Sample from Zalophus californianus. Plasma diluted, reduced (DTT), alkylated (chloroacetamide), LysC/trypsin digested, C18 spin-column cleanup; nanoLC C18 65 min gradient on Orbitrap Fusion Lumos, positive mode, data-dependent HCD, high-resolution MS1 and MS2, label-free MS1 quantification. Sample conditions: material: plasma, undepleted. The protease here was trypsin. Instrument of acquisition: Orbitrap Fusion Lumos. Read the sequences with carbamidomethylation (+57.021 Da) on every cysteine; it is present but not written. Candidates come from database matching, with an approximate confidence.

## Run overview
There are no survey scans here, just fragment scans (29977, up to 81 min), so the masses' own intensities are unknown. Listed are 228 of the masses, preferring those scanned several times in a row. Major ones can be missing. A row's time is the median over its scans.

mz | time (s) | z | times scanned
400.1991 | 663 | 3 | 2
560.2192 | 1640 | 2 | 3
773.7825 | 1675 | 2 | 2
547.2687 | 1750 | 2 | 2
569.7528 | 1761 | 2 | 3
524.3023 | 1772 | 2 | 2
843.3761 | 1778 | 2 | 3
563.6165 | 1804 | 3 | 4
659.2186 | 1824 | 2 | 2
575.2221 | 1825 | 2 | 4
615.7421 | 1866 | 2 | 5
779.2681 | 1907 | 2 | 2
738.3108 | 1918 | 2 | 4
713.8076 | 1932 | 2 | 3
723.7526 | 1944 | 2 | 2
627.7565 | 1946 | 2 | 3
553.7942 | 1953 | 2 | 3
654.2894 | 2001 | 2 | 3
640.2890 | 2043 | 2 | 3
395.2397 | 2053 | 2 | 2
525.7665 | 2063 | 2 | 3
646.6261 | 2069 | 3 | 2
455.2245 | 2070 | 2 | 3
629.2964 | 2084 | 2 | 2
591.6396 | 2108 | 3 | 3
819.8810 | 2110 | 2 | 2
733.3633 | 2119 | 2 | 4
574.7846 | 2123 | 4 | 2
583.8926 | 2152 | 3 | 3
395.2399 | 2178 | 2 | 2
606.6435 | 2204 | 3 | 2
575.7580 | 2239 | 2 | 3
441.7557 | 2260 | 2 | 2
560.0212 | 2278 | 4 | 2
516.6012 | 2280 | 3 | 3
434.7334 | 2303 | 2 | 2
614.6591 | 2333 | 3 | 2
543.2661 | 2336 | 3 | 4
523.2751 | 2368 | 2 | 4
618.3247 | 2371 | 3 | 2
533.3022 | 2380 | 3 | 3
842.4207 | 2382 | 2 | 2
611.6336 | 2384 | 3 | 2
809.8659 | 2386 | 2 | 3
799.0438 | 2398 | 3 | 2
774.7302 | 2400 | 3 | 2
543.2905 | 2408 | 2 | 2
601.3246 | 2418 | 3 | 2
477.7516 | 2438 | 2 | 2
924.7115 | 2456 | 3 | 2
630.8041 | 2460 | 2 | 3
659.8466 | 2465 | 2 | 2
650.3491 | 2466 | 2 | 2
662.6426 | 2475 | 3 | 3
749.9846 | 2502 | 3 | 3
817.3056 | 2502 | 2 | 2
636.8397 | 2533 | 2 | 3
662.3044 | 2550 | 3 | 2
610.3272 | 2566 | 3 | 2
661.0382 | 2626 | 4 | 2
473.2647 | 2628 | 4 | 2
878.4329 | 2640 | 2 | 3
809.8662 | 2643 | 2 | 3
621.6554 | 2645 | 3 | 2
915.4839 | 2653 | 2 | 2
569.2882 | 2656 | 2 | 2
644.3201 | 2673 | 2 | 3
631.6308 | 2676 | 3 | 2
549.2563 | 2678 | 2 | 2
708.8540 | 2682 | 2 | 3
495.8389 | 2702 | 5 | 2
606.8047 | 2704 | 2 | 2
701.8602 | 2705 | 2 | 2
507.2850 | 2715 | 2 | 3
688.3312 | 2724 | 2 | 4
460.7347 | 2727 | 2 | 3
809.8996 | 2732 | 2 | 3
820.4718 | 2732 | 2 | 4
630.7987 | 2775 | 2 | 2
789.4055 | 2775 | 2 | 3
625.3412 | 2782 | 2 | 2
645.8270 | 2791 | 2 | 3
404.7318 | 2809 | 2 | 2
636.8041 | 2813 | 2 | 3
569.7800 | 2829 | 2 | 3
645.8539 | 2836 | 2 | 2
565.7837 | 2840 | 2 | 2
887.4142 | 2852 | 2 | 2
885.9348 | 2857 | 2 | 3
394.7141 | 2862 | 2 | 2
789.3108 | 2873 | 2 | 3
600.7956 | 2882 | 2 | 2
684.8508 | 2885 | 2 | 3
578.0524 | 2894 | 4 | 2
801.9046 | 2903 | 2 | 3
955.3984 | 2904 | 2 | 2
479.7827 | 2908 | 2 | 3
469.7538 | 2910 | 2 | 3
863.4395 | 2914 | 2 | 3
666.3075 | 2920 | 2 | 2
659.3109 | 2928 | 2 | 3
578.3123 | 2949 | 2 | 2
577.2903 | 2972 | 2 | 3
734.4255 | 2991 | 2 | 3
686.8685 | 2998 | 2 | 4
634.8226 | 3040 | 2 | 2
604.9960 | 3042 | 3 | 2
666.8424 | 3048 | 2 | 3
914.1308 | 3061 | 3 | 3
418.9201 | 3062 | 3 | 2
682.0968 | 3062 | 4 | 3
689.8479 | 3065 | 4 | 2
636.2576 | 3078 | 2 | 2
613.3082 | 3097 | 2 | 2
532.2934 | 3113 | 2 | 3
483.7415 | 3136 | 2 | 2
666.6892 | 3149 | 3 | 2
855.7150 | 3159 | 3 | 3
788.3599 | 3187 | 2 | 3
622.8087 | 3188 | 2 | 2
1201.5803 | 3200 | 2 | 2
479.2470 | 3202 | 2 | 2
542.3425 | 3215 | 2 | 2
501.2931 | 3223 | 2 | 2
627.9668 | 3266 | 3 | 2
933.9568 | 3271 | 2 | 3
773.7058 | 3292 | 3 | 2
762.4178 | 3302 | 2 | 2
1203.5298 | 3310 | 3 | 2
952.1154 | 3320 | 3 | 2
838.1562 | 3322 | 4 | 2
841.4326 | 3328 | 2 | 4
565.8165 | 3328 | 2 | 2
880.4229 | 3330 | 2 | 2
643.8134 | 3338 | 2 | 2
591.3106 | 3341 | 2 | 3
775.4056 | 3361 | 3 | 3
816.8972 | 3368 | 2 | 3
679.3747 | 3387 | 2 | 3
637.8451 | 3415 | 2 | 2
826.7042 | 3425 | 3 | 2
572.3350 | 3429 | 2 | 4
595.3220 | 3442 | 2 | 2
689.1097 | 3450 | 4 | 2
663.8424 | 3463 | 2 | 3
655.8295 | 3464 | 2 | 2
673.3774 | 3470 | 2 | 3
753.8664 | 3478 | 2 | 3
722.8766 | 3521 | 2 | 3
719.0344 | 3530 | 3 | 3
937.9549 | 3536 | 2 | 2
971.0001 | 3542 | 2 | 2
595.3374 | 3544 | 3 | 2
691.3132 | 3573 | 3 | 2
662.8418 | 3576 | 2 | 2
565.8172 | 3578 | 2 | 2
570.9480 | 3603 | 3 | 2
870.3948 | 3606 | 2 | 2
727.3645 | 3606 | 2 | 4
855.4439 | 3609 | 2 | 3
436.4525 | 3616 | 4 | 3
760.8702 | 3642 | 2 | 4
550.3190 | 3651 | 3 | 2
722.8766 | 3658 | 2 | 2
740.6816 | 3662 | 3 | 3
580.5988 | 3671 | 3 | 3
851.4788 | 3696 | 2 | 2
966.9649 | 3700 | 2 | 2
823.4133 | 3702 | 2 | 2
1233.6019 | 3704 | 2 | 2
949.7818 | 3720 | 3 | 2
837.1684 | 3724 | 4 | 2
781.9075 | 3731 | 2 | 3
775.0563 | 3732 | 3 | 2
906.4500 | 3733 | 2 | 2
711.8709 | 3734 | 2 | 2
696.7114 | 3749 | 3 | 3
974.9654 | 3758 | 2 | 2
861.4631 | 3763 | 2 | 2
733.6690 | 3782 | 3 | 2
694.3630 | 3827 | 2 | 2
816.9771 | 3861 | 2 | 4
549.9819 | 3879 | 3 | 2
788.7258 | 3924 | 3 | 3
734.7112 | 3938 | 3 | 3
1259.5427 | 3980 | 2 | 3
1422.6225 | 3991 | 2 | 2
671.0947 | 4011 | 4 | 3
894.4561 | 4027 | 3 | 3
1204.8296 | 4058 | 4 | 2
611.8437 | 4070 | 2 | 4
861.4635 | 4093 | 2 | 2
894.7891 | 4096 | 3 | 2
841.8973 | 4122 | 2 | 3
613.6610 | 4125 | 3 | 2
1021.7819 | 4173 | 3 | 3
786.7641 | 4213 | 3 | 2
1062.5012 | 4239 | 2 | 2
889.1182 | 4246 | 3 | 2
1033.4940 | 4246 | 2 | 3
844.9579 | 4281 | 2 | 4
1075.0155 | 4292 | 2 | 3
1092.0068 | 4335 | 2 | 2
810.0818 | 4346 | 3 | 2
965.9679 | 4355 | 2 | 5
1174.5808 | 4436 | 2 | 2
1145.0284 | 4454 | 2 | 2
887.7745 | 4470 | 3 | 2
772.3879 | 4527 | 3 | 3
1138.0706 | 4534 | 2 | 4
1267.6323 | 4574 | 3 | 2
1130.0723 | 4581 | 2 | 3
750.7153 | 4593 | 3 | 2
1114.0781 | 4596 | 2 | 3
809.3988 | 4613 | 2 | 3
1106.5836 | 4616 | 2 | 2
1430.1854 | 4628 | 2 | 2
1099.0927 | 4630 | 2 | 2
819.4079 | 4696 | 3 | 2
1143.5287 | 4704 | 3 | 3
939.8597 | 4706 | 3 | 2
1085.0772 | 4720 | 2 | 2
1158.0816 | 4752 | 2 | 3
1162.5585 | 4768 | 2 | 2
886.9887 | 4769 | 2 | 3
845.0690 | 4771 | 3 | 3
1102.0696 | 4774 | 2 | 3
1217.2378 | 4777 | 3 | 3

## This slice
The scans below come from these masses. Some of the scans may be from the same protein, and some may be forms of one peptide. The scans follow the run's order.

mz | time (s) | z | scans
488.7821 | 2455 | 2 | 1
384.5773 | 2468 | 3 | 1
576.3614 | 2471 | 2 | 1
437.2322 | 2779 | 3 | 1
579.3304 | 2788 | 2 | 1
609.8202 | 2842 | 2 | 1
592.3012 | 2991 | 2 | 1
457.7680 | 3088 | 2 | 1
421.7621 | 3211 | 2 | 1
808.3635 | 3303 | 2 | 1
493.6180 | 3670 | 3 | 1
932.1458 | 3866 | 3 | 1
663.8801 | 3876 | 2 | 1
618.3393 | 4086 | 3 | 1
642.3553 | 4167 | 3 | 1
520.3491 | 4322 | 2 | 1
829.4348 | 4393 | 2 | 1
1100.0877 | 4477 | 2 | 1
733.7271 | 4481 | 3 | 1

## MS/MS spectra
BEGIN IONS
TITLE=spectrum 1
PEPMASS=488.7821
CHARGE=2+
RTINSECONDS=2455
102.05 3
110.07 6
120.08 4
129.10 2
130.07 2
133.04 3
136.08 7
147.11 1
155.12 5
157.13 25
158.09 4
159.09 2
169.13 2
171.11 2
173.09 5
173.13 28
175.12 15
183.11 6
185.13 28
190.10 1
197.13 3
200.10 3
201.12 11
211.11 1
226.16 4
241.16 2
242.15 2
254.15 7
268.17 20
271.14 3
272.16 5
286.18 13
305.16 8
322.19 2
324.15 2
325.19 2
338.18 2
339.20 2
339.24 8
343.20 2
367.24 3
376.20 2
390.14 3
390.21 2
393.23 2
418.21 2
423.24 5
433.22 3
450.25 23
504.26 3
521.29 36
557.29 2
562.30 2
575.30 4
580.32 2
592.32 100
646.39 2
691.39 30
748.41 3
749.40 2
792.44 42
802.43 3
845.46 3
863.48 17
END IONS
Matched peaks: {"592.32": "y6+", "792.44": "y8+", "521.29": "y5+", "691.39": "y7+", "173.13": "int TV-CO", "185.13": "b2+", "157.13": "a2+", "450.25": "y4+", "268.17": "b3-H2O+", "863.48": "y9+", "175.12": "y1+", "286.18": "b3+", "201.12": "int TV", "305.16": "y2-NH3+", "254.15": "int ATV-H2O", "183.11": "int TV-H2O", "423.24": "y9-H2O++", "173.09": "int AT", "272.16": "int ATV", "575.30": "y6-NH3+", "120.08": "immonium F", "158.09": "y1-NH3+", "367.24": "b4-H2O+", "433.22": "y4-NH3+", "845.46": "y9-H2O+", "504.26": "y5-NH3+", "271.14": "int AAGA", "200.10": "int AAG", "242.15": "int VAA", "343.20": "int ATVA", "376.20": "y3-NH3+", "171.11": "int VA", "322.19": "y2+", "393.23": "y3+"}
Potential peptides:
#1 LATVAAGAFR: firm
Source protein: Leucine-rich alpha-2-glycoprotein (LRG1, A0A6J2C9H9)

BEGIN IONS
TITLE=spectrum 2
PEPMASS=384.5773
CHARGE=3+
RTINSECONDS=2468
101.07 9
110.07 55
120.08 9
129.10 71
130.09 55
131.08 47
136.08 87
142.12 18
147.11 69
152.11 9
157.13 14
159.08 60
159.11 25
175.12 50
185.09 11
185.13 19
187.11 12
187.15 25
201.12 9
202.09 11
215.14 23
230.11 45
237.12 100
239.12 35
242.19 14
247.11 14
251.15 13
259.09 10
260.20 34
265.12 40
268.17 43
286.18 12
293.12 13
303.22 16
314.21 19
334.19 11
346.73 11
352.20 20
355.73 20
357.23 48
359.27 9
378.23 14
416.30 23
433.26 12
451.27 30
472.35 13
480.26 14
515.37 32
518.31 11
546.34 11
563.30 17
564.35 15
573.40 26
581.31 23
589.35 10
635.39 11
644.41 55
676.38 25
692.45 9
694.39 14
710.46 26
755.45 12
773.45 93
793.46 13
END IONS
Matched peaks: {"129.10": "y1-H2O+", "147.11": "y1+", "130.09": "y1-NH3+", "110.07": "immonium H", "230.11": "int SAA", "260.20": "y2+", "451.27": "int HTLV", "573.40": "y5+", "710.46": "y6+", "159.11": "a2+", "352.20": "int LHT", "355.73": "y6++", "314.21": "int TLV", "242.19": "y2-H2O+", "793.46": "b8+", "472.35": "y4+", "187.11": "b2+", "334.19": "int LHT-H2O", "346.73": "y6-H2O++", "518.31": "y10-NH3++", "359.27": "y3+", "692.45": "y6-H2O+"}
Potential peptides:
#1 VSAALHTLVLK: firm
Source protein: Leucine-rich alpha-2-glycoprotein (LRG1, A0A6J2C9H9)

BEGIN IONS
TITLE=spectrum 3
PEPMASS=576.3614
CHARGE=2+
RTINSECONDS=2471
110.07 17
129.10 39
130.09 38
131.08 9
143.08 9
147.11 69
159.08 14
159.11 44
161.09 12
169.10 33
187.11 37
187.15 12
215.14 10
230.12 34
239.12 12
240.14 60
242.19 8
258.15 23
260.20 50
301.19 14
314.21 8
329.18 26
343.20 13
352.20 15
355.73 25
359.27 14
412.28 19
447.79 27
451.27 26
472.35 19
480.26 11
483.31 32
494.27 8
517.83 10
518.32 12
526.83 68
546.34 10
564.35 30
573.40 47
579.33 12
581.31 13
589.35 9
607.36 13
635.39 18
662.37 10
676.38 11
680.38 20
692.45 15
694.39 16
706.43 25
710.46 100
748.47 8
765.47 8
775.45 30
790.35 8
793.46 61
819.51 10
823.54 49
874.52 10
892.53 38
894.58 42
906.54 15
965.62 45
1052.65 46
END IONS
The same neutral mass as scan 2, at another charge and at about the same time. Recurring here: scan 2's b8+, y1+, y2+, y3+, y4+, y5+, y6+ and y6++.
Matched peaks: {"710.46": "y6+", "147.11": "y1+", "526.83": "y10++", "793.46": "b8+", "240.14": "b3-H2O+", "260.20": "y2+", "823.54": "y7+", "573.40": "y5+", "1052.65": "y10+", "965.62": "y9+", "159.11": "a2+", "894.58": "y8+", "129.10": "y1-H2O+", "892.53": "b9+", "130.09": "y1-NH3+", "187.11": "b2+", "230.12": "int SAA", "169.10": "b2-H2O+", "483.31": "y9++", "775.45": "b8-H2O+", "447.79": "y8++", "329.18": "b4+", "451.27": "int HTLV", "355.73": "y6++", "258.15": "b3+", "680.38": "b7+", "472.35": "y4+", "412.28": "y7++", "110.07": "immonium H", "692.45": "y6-H2O+", "352.20": "int LHT", "359.27": "y3+", "301.19": "a4+", "159.08": "int SA", "343.20": "int SAAL", "239.12": "int HT", "579.33": "b6+", "187.15": "int TL-CO", "518.32": "y10-NH3++", "215.14": "int TL", "874.52": "b9-H2O+", "662.37": "b7-H2O+", "517.83": "y10-H2O++", "131.08": "int SA-CO", "143.08": "int AA", "242.19": "y2-H2O+", "314.21": "int TLV", "765.47": "a8+"}
Potential peptides:
#1 VSAALHTLVLK: firm
Source protein: Leucine-rich alpha-2-glycoprotein (LRG1, A0A6J2C9H9)

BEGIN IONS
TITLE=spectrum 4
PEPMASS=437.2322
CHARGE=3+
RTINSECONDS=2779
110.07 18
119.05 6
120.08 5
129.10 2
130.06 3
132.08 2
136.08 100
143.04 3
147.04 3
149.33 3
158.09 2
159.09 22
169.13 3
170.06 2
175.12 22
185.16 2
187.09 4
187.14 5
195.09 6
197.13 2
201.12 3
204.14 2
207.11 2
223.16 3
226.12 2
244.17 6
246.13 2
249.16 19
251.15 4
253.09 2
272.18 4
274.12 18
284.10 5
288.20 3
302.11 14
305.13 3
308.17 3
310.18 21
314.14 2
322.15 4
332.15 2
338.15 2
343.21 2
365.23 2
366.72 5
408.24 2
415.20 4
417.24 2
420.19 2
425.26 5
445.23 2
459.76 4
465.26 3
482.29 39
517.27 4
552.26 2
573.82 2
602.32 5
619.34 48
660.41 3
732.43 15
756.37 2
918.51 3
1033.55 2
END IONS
Matched peaks: {"136.08": "immonium Y", "619.34": "y5+", "482.29": "y4+", "159.09": "immonium W", "175.12": "y1+", "310.18": "y5++", "249.16": "a2+", "274.12": "int DW-CO", "110.07": "immonium H", "732.43": "y6+", "302.11": "int DW", "195.09": "int HG", "366.72": "y6++", "602.32": "y5-NH3+", "425.26": "y3+", "415.20": "int LDW", "251.15": "int IH", "517.27": "y8++", "459.76": "y7++", "308.17": "int IHG", "288.20": "y2+", "918.51": "y7+", "223.16": "int IH-CO", "465.26": "y4-NH3+", "158.09": "y1-NH3+", "332.15": "int HGH", "573.82": "y9++", "408.24": "y3-NH3+", "445.23": "int IHGH"}
Potential peptides:
#1 YLDWIHGHIR: firm
Source protein: Vitamin K-dependent protein C (PROC, A0A6J2CSD5)

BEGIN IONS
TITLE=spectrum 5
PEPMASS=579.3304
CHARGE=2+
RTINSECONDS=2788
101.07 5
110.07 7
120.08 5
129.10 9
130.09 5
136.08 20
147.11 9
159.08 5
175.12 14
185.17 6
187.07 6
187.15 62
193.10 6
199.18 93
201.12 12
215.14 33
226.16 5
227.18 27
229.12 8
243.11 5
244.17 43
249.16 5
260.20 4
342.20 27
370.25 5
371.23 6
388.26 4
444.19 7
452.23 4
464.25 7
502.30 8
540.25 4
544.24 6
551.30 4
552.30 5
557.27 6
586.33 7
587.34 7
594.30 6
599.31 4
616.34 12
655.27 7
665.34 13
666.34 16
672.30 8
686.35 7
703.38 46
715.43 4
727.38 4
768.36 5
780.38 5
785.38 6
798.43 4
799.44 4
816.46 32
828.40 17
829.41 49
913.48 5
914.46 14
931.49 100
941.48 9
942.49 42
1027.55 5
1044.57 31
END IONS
Matched peaks: {"931.49": "y8+", "199.18": "a2+", "703.38": "y6+", "816.46": "y7+", "1044.57": "y9+", "342.20": "b3+", "227.18": "b2+", "914.46": "y8-NH3+", "616.34": "y5+", "201.12": "int LS", "147.11": "y1+", "129.10": "y1-H2O+", "502.30": "y4+", "229.12": "int LD", "686.35": "y6-NH3+", "444.19": "int SNNQ", "371.23": "y3-NH3+", "101.07": "immonium Q", "1027.55": "y9-NH3+", "913.48": "y8-H2O+", "243.11": "int NQ", "130.09": "y1-NH3+", "370.25": "y3-H2O+", "799.44": "y7-NH3+", "388.26": "y3+", "599.31": "y5-NH3+", "260.20": "y2+"}
Potential peptides:
#1 ILDLSNNQLK: firm
Source protein: Leucine-rich alpha-2-glycoprotein (LRG1, A0A6J2C9H9)

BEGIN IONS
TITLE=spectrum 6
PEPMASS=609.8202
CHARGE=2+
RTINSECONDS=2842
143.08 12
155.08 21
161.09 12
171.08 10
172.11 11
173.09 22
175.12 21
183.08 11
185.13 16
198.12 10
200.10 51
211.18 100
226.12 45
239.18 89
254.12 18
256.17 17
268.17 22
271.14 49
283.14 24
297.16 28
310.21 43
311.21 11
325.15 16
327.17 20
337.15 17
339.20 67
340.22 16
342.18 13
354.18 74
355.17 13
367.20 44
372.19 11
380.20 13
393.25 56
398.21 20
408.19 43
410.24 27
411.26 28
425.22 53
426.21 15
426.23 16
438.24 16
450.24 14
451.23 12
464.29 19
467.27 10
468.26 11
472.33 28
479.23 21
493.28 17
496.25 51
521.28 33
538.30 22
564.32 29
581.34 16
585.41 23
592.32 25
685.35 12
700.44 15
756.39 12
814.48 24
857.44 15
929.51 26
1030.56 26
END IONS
Matched peaks: {"472.33": "y4+", "1030.56": "y9+", "929.51": "y8+", "814.48": "y7+", "585.41": "y5+", "175.12": "y1+", "700.44": "y6+", "161.09": "a2+", "171.08": "b2-H2O+"}
Potential peptides:
#1 STTDNDIALLR: good
Source protein: Vitamin K-dependent protein C (PROC, A0A6J2CSD5)

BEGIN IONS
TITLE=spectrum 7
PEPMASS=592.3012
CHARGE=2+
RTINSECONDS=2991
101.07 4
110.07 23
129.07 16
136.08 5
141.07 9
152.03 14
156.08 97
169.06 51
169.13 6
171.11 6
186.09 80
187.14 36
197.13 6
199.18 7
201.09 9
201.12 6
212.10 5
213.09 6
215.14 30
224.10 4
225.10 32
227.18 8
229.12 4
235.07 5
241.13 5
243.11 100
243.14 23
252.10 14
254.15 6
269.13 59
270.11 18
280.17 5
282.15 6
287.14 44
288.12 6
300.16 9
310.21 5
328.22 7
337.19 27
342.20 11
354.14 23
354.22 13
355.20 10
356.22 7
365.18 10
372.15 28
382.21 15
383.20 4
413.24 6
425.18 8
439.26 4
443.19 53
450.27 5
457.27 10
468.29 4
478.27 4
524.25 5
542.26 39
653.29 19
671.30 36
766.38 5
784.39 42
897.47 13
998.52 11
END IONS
Matched peaks: {"243.11": "y2+", "156.08": "y1+", "186.09": "b2+", "269.13": "b3-H2O+", "443.19": "y4+", "169.06": "b2-NH3+", "287.14": "b3+", "784.39": "y7+", "542.26": "y5+", "671.30": "y6+", "187.14": "int TL-CO", "225.10": "y2-H2O+", "215.14": "int TL", "372.15": "y3+", "110.07": "immonium H", "243.14": "int LE", "354.14": "y3-H2O+", "653.29": "y6-H2O+", "270.11": "b3-NH3+", "382.21": "b4-H2O+", "897.47": "y8+", "342.20": "int LEV", "998.52": "y9+", "457.27": "int TLLE", "300.16": "int EVA", "201.09": "int AE", "227.18": "int LL", "425.18": "y4-H2O+", "328.22": "int TLL", "199.18": "int LL-CO", "356.22": "int LLE", "288.12": "int AES", "197.13": "int TL-H2O", "201.12": "int EV-CO", "171.11": "int VA", "413.24": "int LEVA", "282.15": "int EVA-H2O", "524.25": "y5-H2O+", "310.21": "int TLL-H2O", "766.38": "y7-H2O+", "383.20": "b4-NH3+", "101.07": "immonium Q", "229.12": "int EV"}
Potential peptides:
#1 GQTLLEVAESH: firm
Source protein: Leucine-rich alpha-2-glycoprotein (LRG1, A0A6J2C9H9)

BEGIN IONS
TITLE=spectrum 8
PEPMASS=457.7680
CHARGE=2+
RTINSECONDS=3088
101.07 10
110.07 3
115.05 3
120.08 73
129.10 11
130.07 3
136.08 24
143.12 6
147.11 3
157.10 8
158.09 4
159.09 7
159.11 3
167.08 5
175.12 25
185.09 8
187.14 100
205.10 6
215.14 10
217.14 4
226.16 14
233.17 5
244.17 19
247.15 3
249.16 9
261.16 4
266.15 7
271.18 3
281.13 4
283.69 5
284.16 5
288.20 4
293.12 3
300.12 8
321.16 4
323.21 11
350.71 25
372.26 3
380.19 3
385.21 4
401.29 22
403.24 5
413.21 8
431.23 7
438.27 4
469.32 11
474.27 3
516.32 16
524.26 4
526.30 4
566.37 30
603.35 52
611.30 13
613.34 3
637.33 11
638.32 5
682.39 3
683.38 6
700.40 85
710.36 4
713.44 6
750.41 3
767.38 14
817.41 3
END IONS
Matched peaks: {"187.14": "a2+", "700.40": "y6+", "603.35": "y5+", "350.71": "y6++", "175.12": "y1+", "401.29": "y3+", "516.32": "y4+", "215.14": "b2+", "157.10": "int PS-CO", "300.12": "int PSD", "185.09": "int PS", "683.38": "y6-NH3+", "167.08": "int PS-H2O", "288.20": "y2+", "158.09": "y1-NH3+", "271.18": "y2-NH3+", "682.39": "y6-H2O+"}
Potential peptides:
#1 TLPSDLLR: firm
Source protein: Leucine-rich alpha-2-glycoprotein (LRG1, A0A6J2C9H9)

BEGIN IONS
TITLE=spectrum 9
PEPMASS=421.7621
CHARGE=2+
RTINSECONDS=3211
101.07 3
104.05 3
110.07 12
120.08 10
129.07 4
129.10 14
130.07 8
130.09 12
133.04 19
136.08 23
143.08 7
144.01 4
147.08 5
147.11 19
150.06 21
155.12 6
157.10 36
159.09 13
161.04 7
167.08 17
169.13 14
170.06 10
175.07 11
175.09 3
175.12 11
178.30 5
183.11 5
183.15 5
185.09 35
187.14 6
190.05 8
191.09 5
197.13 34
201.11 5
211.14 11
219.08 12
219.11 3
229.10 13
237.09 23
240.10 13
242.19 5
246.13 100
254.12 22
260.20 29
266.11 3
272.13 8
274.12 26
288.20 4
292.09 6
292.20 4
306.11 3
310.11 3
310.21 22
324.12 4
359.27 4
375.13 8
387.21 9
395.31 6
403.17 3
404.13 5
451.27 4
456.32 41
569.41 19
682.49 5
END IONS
Matched peaks: {"246.13": "a2+", "456.32": "y4+", "260.20": "y2+", "274.12": "b2+", "310.21": "int LPV", "569.41": "y5+", "147.11": "y1+", "133.04": "a1+", "129.10": "y1-H2O+", "130.09": "y1-NH3+", "387.21": "b3+", "682.49": "y6+", "242.19": "y2-H2O+", "359.27": "y3+"}
Potential peptides:
#1 CLLPVLK: firm
Source protein: Complement factor H-related protein 5 isoform X1 (CFHR5, A0A6J2EBG7)

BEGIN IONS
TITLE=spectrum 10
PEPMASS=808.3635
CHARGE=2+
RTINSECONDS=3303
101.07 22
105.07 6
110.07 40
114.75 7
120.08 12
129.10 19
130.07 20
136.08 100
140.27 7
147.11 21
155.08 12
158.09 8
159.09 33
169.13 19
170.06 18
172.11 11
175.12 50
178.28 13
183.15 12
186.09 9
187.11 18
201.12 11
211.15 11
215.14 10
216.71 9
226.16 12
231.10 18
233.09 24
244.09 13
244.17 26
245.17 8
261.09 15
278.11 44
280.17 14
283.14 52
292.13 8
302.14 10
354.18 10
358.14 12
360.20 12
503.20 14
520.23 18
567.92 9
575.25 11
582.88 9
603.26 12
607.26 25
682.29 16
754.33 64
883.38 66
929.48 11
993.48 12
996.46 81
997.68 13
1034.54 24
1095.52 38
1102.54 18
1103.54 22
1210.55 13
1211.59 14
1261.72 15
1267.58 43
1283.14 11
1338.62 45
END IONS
Matched peaks: {"136.08": "immonium Y", "996.46": "y8+", "883.38": "y7+", "754.33": "y6+", "175.12": "y1+", "1338.62": "y12+", "278.11": "b2+", "1267.58": "y11+", "1095.52": "y9+", "607.26": "y5+", "101.07": "immonium Q", "520.23": "y4+", "261.09": "b2-NH3+", "503.20": "b5-H2O+", "1210.55": "y10+", "244.09": "int AGD", "360.20": "y3+", "358.14": "int NAGD", "120.08": "immonium F", "186.09": "int NA", "158.09": "y1-NH3+"}
Potential peptides:
#1 YNAGDVLEFSCGQR: firm
Source protein: Complement factor H-related protein 5 isoform X1 (CFHR5, A0A6J2EBG7)

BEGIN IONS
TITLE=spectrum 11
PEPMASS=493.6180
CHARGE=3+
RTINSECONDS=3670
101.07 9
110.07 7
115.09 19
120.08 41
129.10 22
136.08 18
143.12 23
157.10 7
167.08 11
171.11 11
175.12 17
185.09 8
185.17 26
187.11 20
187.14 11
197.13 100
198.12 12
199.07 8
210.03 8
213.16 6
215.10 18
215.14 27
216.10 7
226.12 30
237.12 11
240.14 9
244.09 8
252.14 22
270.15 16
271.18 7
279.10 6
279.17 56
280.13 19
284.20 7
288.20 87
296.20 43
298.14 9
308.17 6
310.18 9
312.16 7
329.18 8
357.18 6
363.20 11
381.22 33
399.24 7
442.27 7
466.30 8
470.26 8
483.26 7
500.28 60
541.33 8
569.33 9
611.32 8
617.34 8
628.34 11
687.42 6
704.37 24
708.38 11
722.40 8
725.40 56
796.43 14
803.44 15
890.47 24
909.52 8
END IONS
Matched peaks: {"288.20": "y2+", "500.28": "y4+", "725.40": "y6+", "381.22": "b4-H2O+", "185.17": "a2+", "175.12": "y1+", "796.43": "y7+", "363.20": "y6++", "628.34": "y5+", "101.07": "immonium Q", "569.33": "b6+", "611.32": "y5-NH3+", "244.09": "int GEG", "909.52": "y8+", "271.18": "y2-NH3+", "483.26": "y4-NH3+", "284.20": "int GLL", "213.16": "b2+", "357.18": "int LGEG"}
Potential peptides:
#1 VLGEGLLAPQPDLR selected as M+1: firm
Source protein: Leucine-rich alpha-2-glycoprotein (LRG1, A0A6J2C9H9)

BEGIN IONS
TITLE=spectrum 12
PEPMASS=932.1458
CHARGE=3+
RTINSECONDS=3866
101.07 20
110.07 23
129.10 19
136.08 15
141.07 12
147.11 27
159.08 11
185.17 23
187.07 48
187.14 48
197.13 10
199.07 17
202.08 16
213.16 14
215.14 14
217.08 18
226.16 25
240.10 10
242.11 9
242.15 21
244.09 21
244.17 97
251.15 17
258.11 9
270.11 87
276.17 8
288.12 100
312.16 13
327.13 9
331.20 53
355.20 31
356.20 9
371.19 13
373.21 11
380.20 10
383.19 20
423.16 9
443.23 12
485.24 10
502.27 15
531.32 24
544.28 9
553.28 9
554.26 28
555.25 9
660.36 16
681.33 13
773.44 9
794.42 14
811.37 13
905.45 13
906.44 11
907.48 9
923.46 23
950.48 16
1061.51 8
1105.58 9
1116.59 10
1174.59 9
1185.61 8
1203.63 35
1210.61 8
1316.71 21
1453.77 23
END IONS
Matched peaks: {"288.12": "b3+", "244.17": "y2+", "270.11": "b3-H2O+", "331.20": "y3+", "187.07": "b2+", "187.14": "int TL-CO", "1203.63": "y11+", "147.11": "y1+", "226.16": "y2-H2O+", "531.32": "y5+", "1453.77": "y13+", "110.07": "immonium H", "1316.71": "y12+", "242.15": "int LQ", "383.19": "b4-H2O+", "101.07": "immonium Q", "129.10": "y1-H2O+", "217.08": "int DT", "251.15": "int LH", "199.07": "int DT-H2O", "202.08": "int SN", "660.36": "y6+", "215.14": "int TL", "371.19": "int LQE", "443.23": "int SNLQ", "159.08": "a2+", "380.20": "int ELH", "197.13": "int TL-H2O", "485.24": "int NLQE", "240.10": "int QE-H2O", "1116.59": "y10+", "773.44": "y7+", "356.20": "int NLQ", "258.11": "int QE", "1185.61": "y11-H2O+"}
Potential peptides:
#1 ADTLQGASNLQELHLSTNQLESLSPK: good
Source protein: Leucine-rich alpha-2-glycoprotein (LRG1, A0A6J2C9H9)

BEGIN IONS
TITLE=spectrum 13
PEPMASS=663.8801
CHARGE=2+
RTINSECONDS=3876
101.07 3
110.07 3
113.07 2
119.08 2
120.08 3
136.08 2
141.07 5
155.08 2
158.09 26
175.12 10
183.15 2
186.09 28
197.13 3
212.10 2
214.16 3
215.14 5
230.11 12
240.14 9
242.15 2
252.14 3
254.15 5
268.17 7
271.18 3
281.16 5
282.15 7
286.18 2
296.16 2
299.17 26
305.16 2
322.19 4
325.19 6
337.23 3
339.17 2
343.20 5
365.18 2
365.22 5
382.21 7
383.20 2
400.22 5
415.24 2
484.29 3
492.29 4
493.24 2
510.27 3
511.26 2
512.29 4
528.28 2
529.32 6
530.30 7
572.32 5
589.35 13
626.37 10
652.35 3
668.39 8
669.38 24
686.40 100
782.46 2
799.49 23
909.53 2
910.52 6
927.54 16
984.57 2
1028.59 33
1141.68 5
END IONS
Matched peaks: {"686.40": "y6+", "1028.59": "y9+", "186.09": "b2+", "158.09": "a2+", "299.17": "b3+", "669.38": "y6-NH3+", "799.49": "y7+", "927.54": "y8+", "589.35": "y5+", "230.11": "int TQ", "175.12": "y1+", "382.21": "b4-H2O+", "268.17": "int PGL", "282.15": "b3-NH3+", "325.19": "int LTQ-H2O", "910.52": "y8-NH3+", "343.20": "int LTQ", "281.16": "b3-H2O+", "1141.68": "y10+", "400.22": "b4+", "365.22": "int LPPG", "215.14": "int LT", "572.32": "y5-NH3+", "492.29": "y4+", "512.29": "int PPGLF", "322.19": "y2+", "197.13": "int LT-H2O", "214.16": "int QL-CO", "101.07": "immonium Q", "120.08": "immonium F", "252.14": "int PPG", "510.27": "b5-H2O+", "271.18": "a3+", "212.10": "int TQ-H2O", "528.28": "b5+", "155.08": "int PG", "305.16": "y2-NH3+", "286.18": "int ALT", "782.46": "y7-NH3+", "242.15": "int QL", "415.24": "int PGLF"}
Potential peptides:
#1 NALTQLPPGLFR: firm
Source protein: Leucine-rich alpha-2-glycoprotein (LRG1, A0A6J2C9H9)

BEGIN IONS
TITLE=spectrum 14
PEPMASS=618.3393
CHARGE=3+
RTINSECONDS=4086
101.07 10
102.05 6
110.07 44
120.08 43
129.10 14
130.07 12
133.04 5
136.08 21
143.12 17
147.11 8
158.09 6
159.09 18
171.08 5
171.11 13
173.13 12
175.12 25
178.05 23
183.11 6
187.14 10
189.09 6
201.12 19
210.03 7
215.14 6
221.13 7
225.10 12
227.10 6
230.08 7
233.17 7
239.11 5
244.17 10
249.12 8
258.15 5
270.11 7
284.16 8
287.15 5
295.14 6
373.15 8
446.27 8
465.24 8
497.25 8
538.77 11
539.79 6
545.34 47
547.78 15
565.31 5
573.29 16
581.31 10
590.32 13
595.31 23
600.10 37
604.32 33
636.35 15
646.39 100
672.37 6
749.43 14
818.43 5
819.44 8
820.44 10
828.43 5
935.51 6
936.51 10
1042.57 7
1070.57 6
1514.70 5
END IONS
Matched peaks: none made
Potential peptides: none found

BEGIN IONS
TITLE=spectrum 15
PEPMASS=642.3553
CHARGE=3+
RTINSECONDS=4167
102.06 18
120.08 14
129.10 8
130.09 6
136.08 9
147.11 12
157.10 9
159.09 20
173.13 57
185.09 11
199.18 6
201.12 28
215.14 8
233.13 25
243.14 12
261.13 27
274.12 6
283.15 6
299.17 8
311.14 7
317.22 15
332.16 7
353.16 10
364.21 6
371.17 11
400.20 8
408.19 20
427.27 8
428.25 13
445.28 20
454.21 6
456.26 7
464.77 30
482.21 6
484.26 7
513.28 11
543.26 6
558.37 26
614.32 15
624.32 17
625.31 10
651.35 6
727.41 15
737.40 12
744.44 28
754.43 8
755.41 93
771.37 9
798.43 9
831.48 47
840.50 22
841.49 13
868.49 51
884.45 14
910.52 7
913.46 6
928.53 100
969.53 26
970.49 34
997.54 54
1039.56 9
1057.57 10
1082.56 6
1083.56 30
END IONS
Matched peaks: {"928.53": "y8+", "755.41": "b6+", "997.54": "b8+", "868.49": "b7+", "831.48": "y7+", "464.77": "y8++", "744.44": "y6+", "558.37": "y5+", "840.50": "a7+", "159.09": "immonium W", "445.28": "y4+", "102.06": "a1+", "624.32": "b5-H2O+", "317.22": "y3+", "727.41": "y6-NH3+", "841.49": "y14++", "428.25": "y4-NH3+", "737.40": "b6-H2O+", "147.11": "y1+", "243.14": "int LE", "185.09": "int PS", "371.17": "int PSW", "513.28": "b4+", "1057.57": "y9+", "353.16": "int PSW-H2O", "1039.56": "y9-H2O+", "157.10": "int PS-CO", "299.17": "int LQG", "754.43": "y13-H2O++", "400.20": "b3+", "129.10": "y1-H2O+", "215.14": "int LE-CO", "427.27": "y4-H2O+", "910.52": "y8-H2O+", "484.26": "int PSWL", "274.12": "int SW", "364.21": "y6-NH3++", "130.09": "y1-NH3+"}
Potential peptides:
#1 ENRLEILEPSWLQGLK: firm
Source protein: Leucine-rich alpha-2-glycoprotein (LRG1, A0A6J2C9H9)

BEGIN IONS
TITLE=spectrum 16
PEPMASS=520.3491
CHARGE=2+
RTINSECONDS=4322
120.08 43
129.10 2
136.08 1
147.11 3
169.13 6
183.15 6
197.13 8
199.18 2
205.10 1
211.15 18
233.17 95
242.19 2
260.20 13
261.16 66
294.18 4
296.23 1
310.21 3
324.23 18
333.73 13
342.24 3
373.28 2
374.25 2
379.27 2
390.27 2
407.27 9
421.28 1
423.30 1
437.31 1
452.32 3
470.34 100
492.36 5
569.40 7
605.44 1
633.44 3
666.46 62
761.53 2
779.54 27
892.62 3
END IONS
Matched peaks: {"470.34": "y4+", "233.17": "a2+", "261.16": "b2+", "666.46": "y6+", "120.08": "immonium F", "779.54": "y7+", "211.15": "int LP", "324.23": "int LLP", "260.20": "y2+", "333.73": "y6++", "407.27": "int LPVP", "197.13": "int PV", "569.40": "y5+", "169.13": "int PV-CO", "183.15": "int LP-CO", "294.18": "int PVP", "452.32": "y4-H2O+", "147.11": "y1+", "310.21": "int LPV", "892.62": "y8+", "373.28": "y3+", "390.27": "y7++", "242.19": "y2-H2O+", "129.10": "y1-H2O+", "374.25": "b3+", "423.30": "int LLPV"}
Potential peptides:
#1 FLLPVPLLK: firm
Source protein: Leucine-rich alpha-2-glycoprotein (LRG1, A0A6J2C9H9)

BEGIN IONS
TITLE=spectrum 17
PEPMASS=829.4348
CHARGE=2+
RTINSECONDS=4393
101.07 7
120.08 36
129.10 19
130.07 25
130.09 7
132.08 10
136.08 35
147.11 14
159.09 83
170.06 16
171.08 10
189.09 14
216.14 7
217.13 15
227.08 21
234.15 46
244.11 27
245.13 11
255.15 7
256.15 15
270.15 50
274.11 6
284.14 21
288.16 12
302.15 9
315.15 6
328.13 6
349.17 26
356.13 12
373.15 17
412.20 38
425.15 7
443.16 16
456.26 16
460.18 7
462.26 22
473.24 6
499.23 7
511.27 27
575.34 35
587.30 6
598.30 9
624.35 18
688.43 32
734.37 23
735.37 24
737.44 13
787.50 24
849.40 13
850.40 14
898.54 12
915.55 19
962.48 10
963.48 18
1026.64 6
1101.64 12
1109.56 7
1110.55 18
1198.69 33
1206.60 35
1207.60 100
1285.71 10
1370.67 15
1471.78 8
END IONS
Matched peaks: {"159.09": "immonium W", "234.15": "y2+", "412.20": "int PWQ", "575.34": "y5+", "1198.69": "y10+", "688.43": "y6+", "511.27": "int PWQV", "244.11": "b2+", "349.17": "y3+", "787.50": "y7+", "462.26": "y4+", "129.10": "y1-H2O+", "915.55": "y8+", "624.35": "int PWQVI", "373.15": "b3+", "147.11": "y1+", "737.44": "int PWQVIL", "1101.64": "y9+", "1285.71": "y11+", "1471.78": "y13+", "130.09": "y1-NH3+", "460.18": "b4+", "499.23": "int SPWQ", "216.14": "y2-H2O+", "101.07": "immonium Q", "274.11": "int GES"}
Potential peptides:
#1 WGESPWQVILLDSK: firm
Source protein: Vitamin K-dependent protein C (PROC, A0A6J2CSD5)
Likely also present: TSVYPFLDFMPSPR (2+), giving b2+ 189.09, b3+ 288.16, y4+ 456.26, y5+ 587.30, y6+ 734.37, y7+ 849.40, y8+ 962.48, y10+ 1206.60

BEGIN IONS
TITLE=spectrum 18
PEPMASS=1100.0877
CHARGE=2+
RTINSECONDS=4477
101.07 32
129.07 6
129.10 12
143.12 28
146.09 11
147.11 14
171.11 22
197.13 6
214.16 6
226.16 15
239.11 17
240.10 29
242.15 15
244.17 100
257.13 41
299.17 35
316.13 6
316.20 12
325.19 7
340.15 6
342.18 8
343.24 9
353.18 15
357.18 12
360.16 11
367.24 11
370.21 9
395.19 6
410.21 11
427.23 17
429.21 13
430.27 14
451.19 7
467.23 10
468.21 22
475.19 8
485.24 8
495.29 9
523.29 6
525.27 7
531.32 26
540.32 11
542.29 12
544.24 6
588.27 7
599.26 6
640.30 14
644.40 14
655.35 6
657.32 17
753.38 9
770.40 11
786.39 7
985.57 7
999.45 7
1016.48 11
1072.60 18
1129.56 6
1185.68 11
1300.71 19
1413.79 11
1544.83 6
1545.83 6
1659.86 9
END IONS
Matched peaks: {"244.17": "y2+", "257.13": "int QQ", "299.17": "b3+", "101.07": "immonium Q", "143.12": "a2+", "531.32": "y5+", "171.11": "b2+", "1300.71": "y12+", "1072.60": "y10+", "427.23": "b4+", "226.16": "y2-H2O+", "242.15": "int LQ", "644.40": "y6+", "147.11": "y1+", "430.27": "y4+", "429.21": "int LSNN", "129.10": "y1-H2O+", "357.18": "int QLD", "540.32": "b5+", "410.21": "b4-NH3+", "1185.68": "y11+", "360.16": "int LDM", "1413.79": "y13+", "370.21": "int LQQ", "343.24": "y3+", "1659.86": "y15+", "475.19": "int DMLD", "485.24": "int QQLD", "342.18": "int NNL", "985.57": "y9+", "786.39": "b7+", "214.16": "int LQ-CO", "197.13": "int VP", "655.35": "b6+", "1545.83": "y14+ iso1", "523.29": "b5-NH3+", "316.13": "int SNN", "1544.83": "y14+"}
Potential peptides:
#1 GLQQLDMLDLSNNLLTSVPK: firm
Source protein: Leucine-rich alpha-2-glycoprotein (LRG1, A0A6J2C9H9)

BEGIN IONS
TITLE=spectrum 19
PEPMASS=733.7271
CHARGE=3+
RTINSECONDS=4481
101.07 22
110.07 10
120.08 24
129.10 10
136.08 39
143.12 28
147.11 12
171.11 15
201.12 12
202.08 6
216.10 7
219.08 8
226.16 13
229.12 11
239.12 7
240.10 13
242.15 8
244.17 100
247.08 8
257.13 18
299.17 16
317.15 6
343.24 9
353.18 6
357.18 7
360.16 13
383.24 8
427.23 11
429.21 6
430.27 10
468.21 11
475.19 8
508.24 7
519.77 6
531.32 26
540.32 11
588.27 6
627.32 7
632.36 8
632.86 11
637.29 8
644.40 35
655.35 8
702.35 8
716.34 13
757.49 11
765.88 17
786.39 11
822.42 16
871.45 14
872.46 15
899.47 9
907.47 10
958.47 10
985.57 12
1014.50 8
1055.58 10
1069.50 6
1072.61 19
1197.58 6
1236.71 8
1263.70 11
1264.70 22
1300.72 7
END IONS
The same neutral mass as scan 18, at another charge and at about the same time. Recurring here: that scan's y2+, y3+, y4+, y5+, y6+, y9+, y10+ and y12+.
Matched peaks: {"244.17": "y2+", "644.40": "y6+", "143.12": "a2+", "531.32": "y5+", "101.07": "immonium Q", "1072.61": "y10+", "257.13": "int QQ", "299.17": "b3+", "171.11": "b2+", "226.16": "y2-H2O+", "360.16": "int LDM", "985.57": "y9+", "147.11": "y1+", "201.12": "int LS", "757.49": "y7+", "786.39": "b7+", "540.32": "b5+", "229.12": "int LD", "427.23": "b4+", "129.10": "y1-H2O+", "430.27": "y4+", "1055.58": "y10-NH3+", "343.24": "y3+", "899.47": "b8+", "655.35": "b6+", "242.15": "int LQ", "1014.50": "b9+", "247.08": "int DM", "475.19": "int DMLD", "219.08": "int DM-CO", "1300.72": "y12+", "357.18": "int QLD", "429.21": "int LSNN", "202.08": "int SN"}
Potential peptides:
#1 GLQQLDMLDLSNNLLTSVPK: firm
Source protein: Leucine-rich alpha-2-glycoprotein (LRG1, A0A6J2C9H9)

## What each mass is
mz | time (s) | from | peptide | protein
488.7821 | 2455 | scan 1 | LATVAAGAFR | LRG1
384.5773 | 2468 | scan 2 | VSAALHTLVLK | LRG1
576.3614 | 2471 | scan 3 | VSAALHTLVLK | LRG1
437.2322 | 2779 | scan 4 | YLDWIHGHIR | PROC
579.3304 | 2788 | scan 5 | ILDLSNNQLK | LRG1
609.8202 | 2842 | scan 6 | STTDNDIALLR | PROC
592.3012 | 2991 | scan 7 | GQTLLEVAESH | LRG1
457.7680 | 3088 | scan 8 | TLPSDLLR | LRG1
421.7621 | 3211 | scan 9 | CLLPVLK | CFHR5
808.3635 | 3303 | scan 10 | YNAGDVLEFSCGQR | CFHR5
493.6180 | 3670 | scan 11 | VLGEGLLAPQPDLR selected as M+1 | LRG1
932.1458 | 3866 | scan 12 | ADTLQGASNLQELHLSTNQLESLSPK | LRG1
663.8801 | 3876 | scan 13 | NALTQLPPGLFR | LRG1
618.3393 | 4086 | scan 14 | unlabelled | -
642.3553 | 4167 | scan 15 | ENRLEILEPSWLQGLK | LRG1
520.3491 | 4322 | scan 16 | FLLPVPLLK | LRG1
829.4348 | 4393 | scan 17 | WGESPWQVILLDSK | PROC
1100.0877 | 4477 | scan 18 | GLQQLDMLDLSNNLLTSVPK | LRG1
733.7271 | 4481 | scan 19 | GLQQLDMLDLSNNLLTSVPK | LRG1

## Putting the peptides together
- Scans 1, 2, 3, 5, 7, 8, 11, 12, 13, 15, 16, 18 and 19: 11 peptides of Leucine-rich alpha-2-glycoprotein (LRG1, A0A6J2C9H9). These scans cover residues 92-126, 133-171, 199-216, 233-246, 255-284 and 344-354 of its 354 residues.
- Scans 4, 6 and 17: 3 peptides of Vitamin K-dependent protein C (PROC, A0A6J2CSD5). These scans cover residues 240-253, 314-324 and 457-466 of its 477 residues.
- Scans 9 and 10: 2 peptides of Complement factor H-related protein 5 isoform X1 (CFHR5, A0A6J2EBG7). These scans cover residues 158-164 and 176-189 of its 580 residues.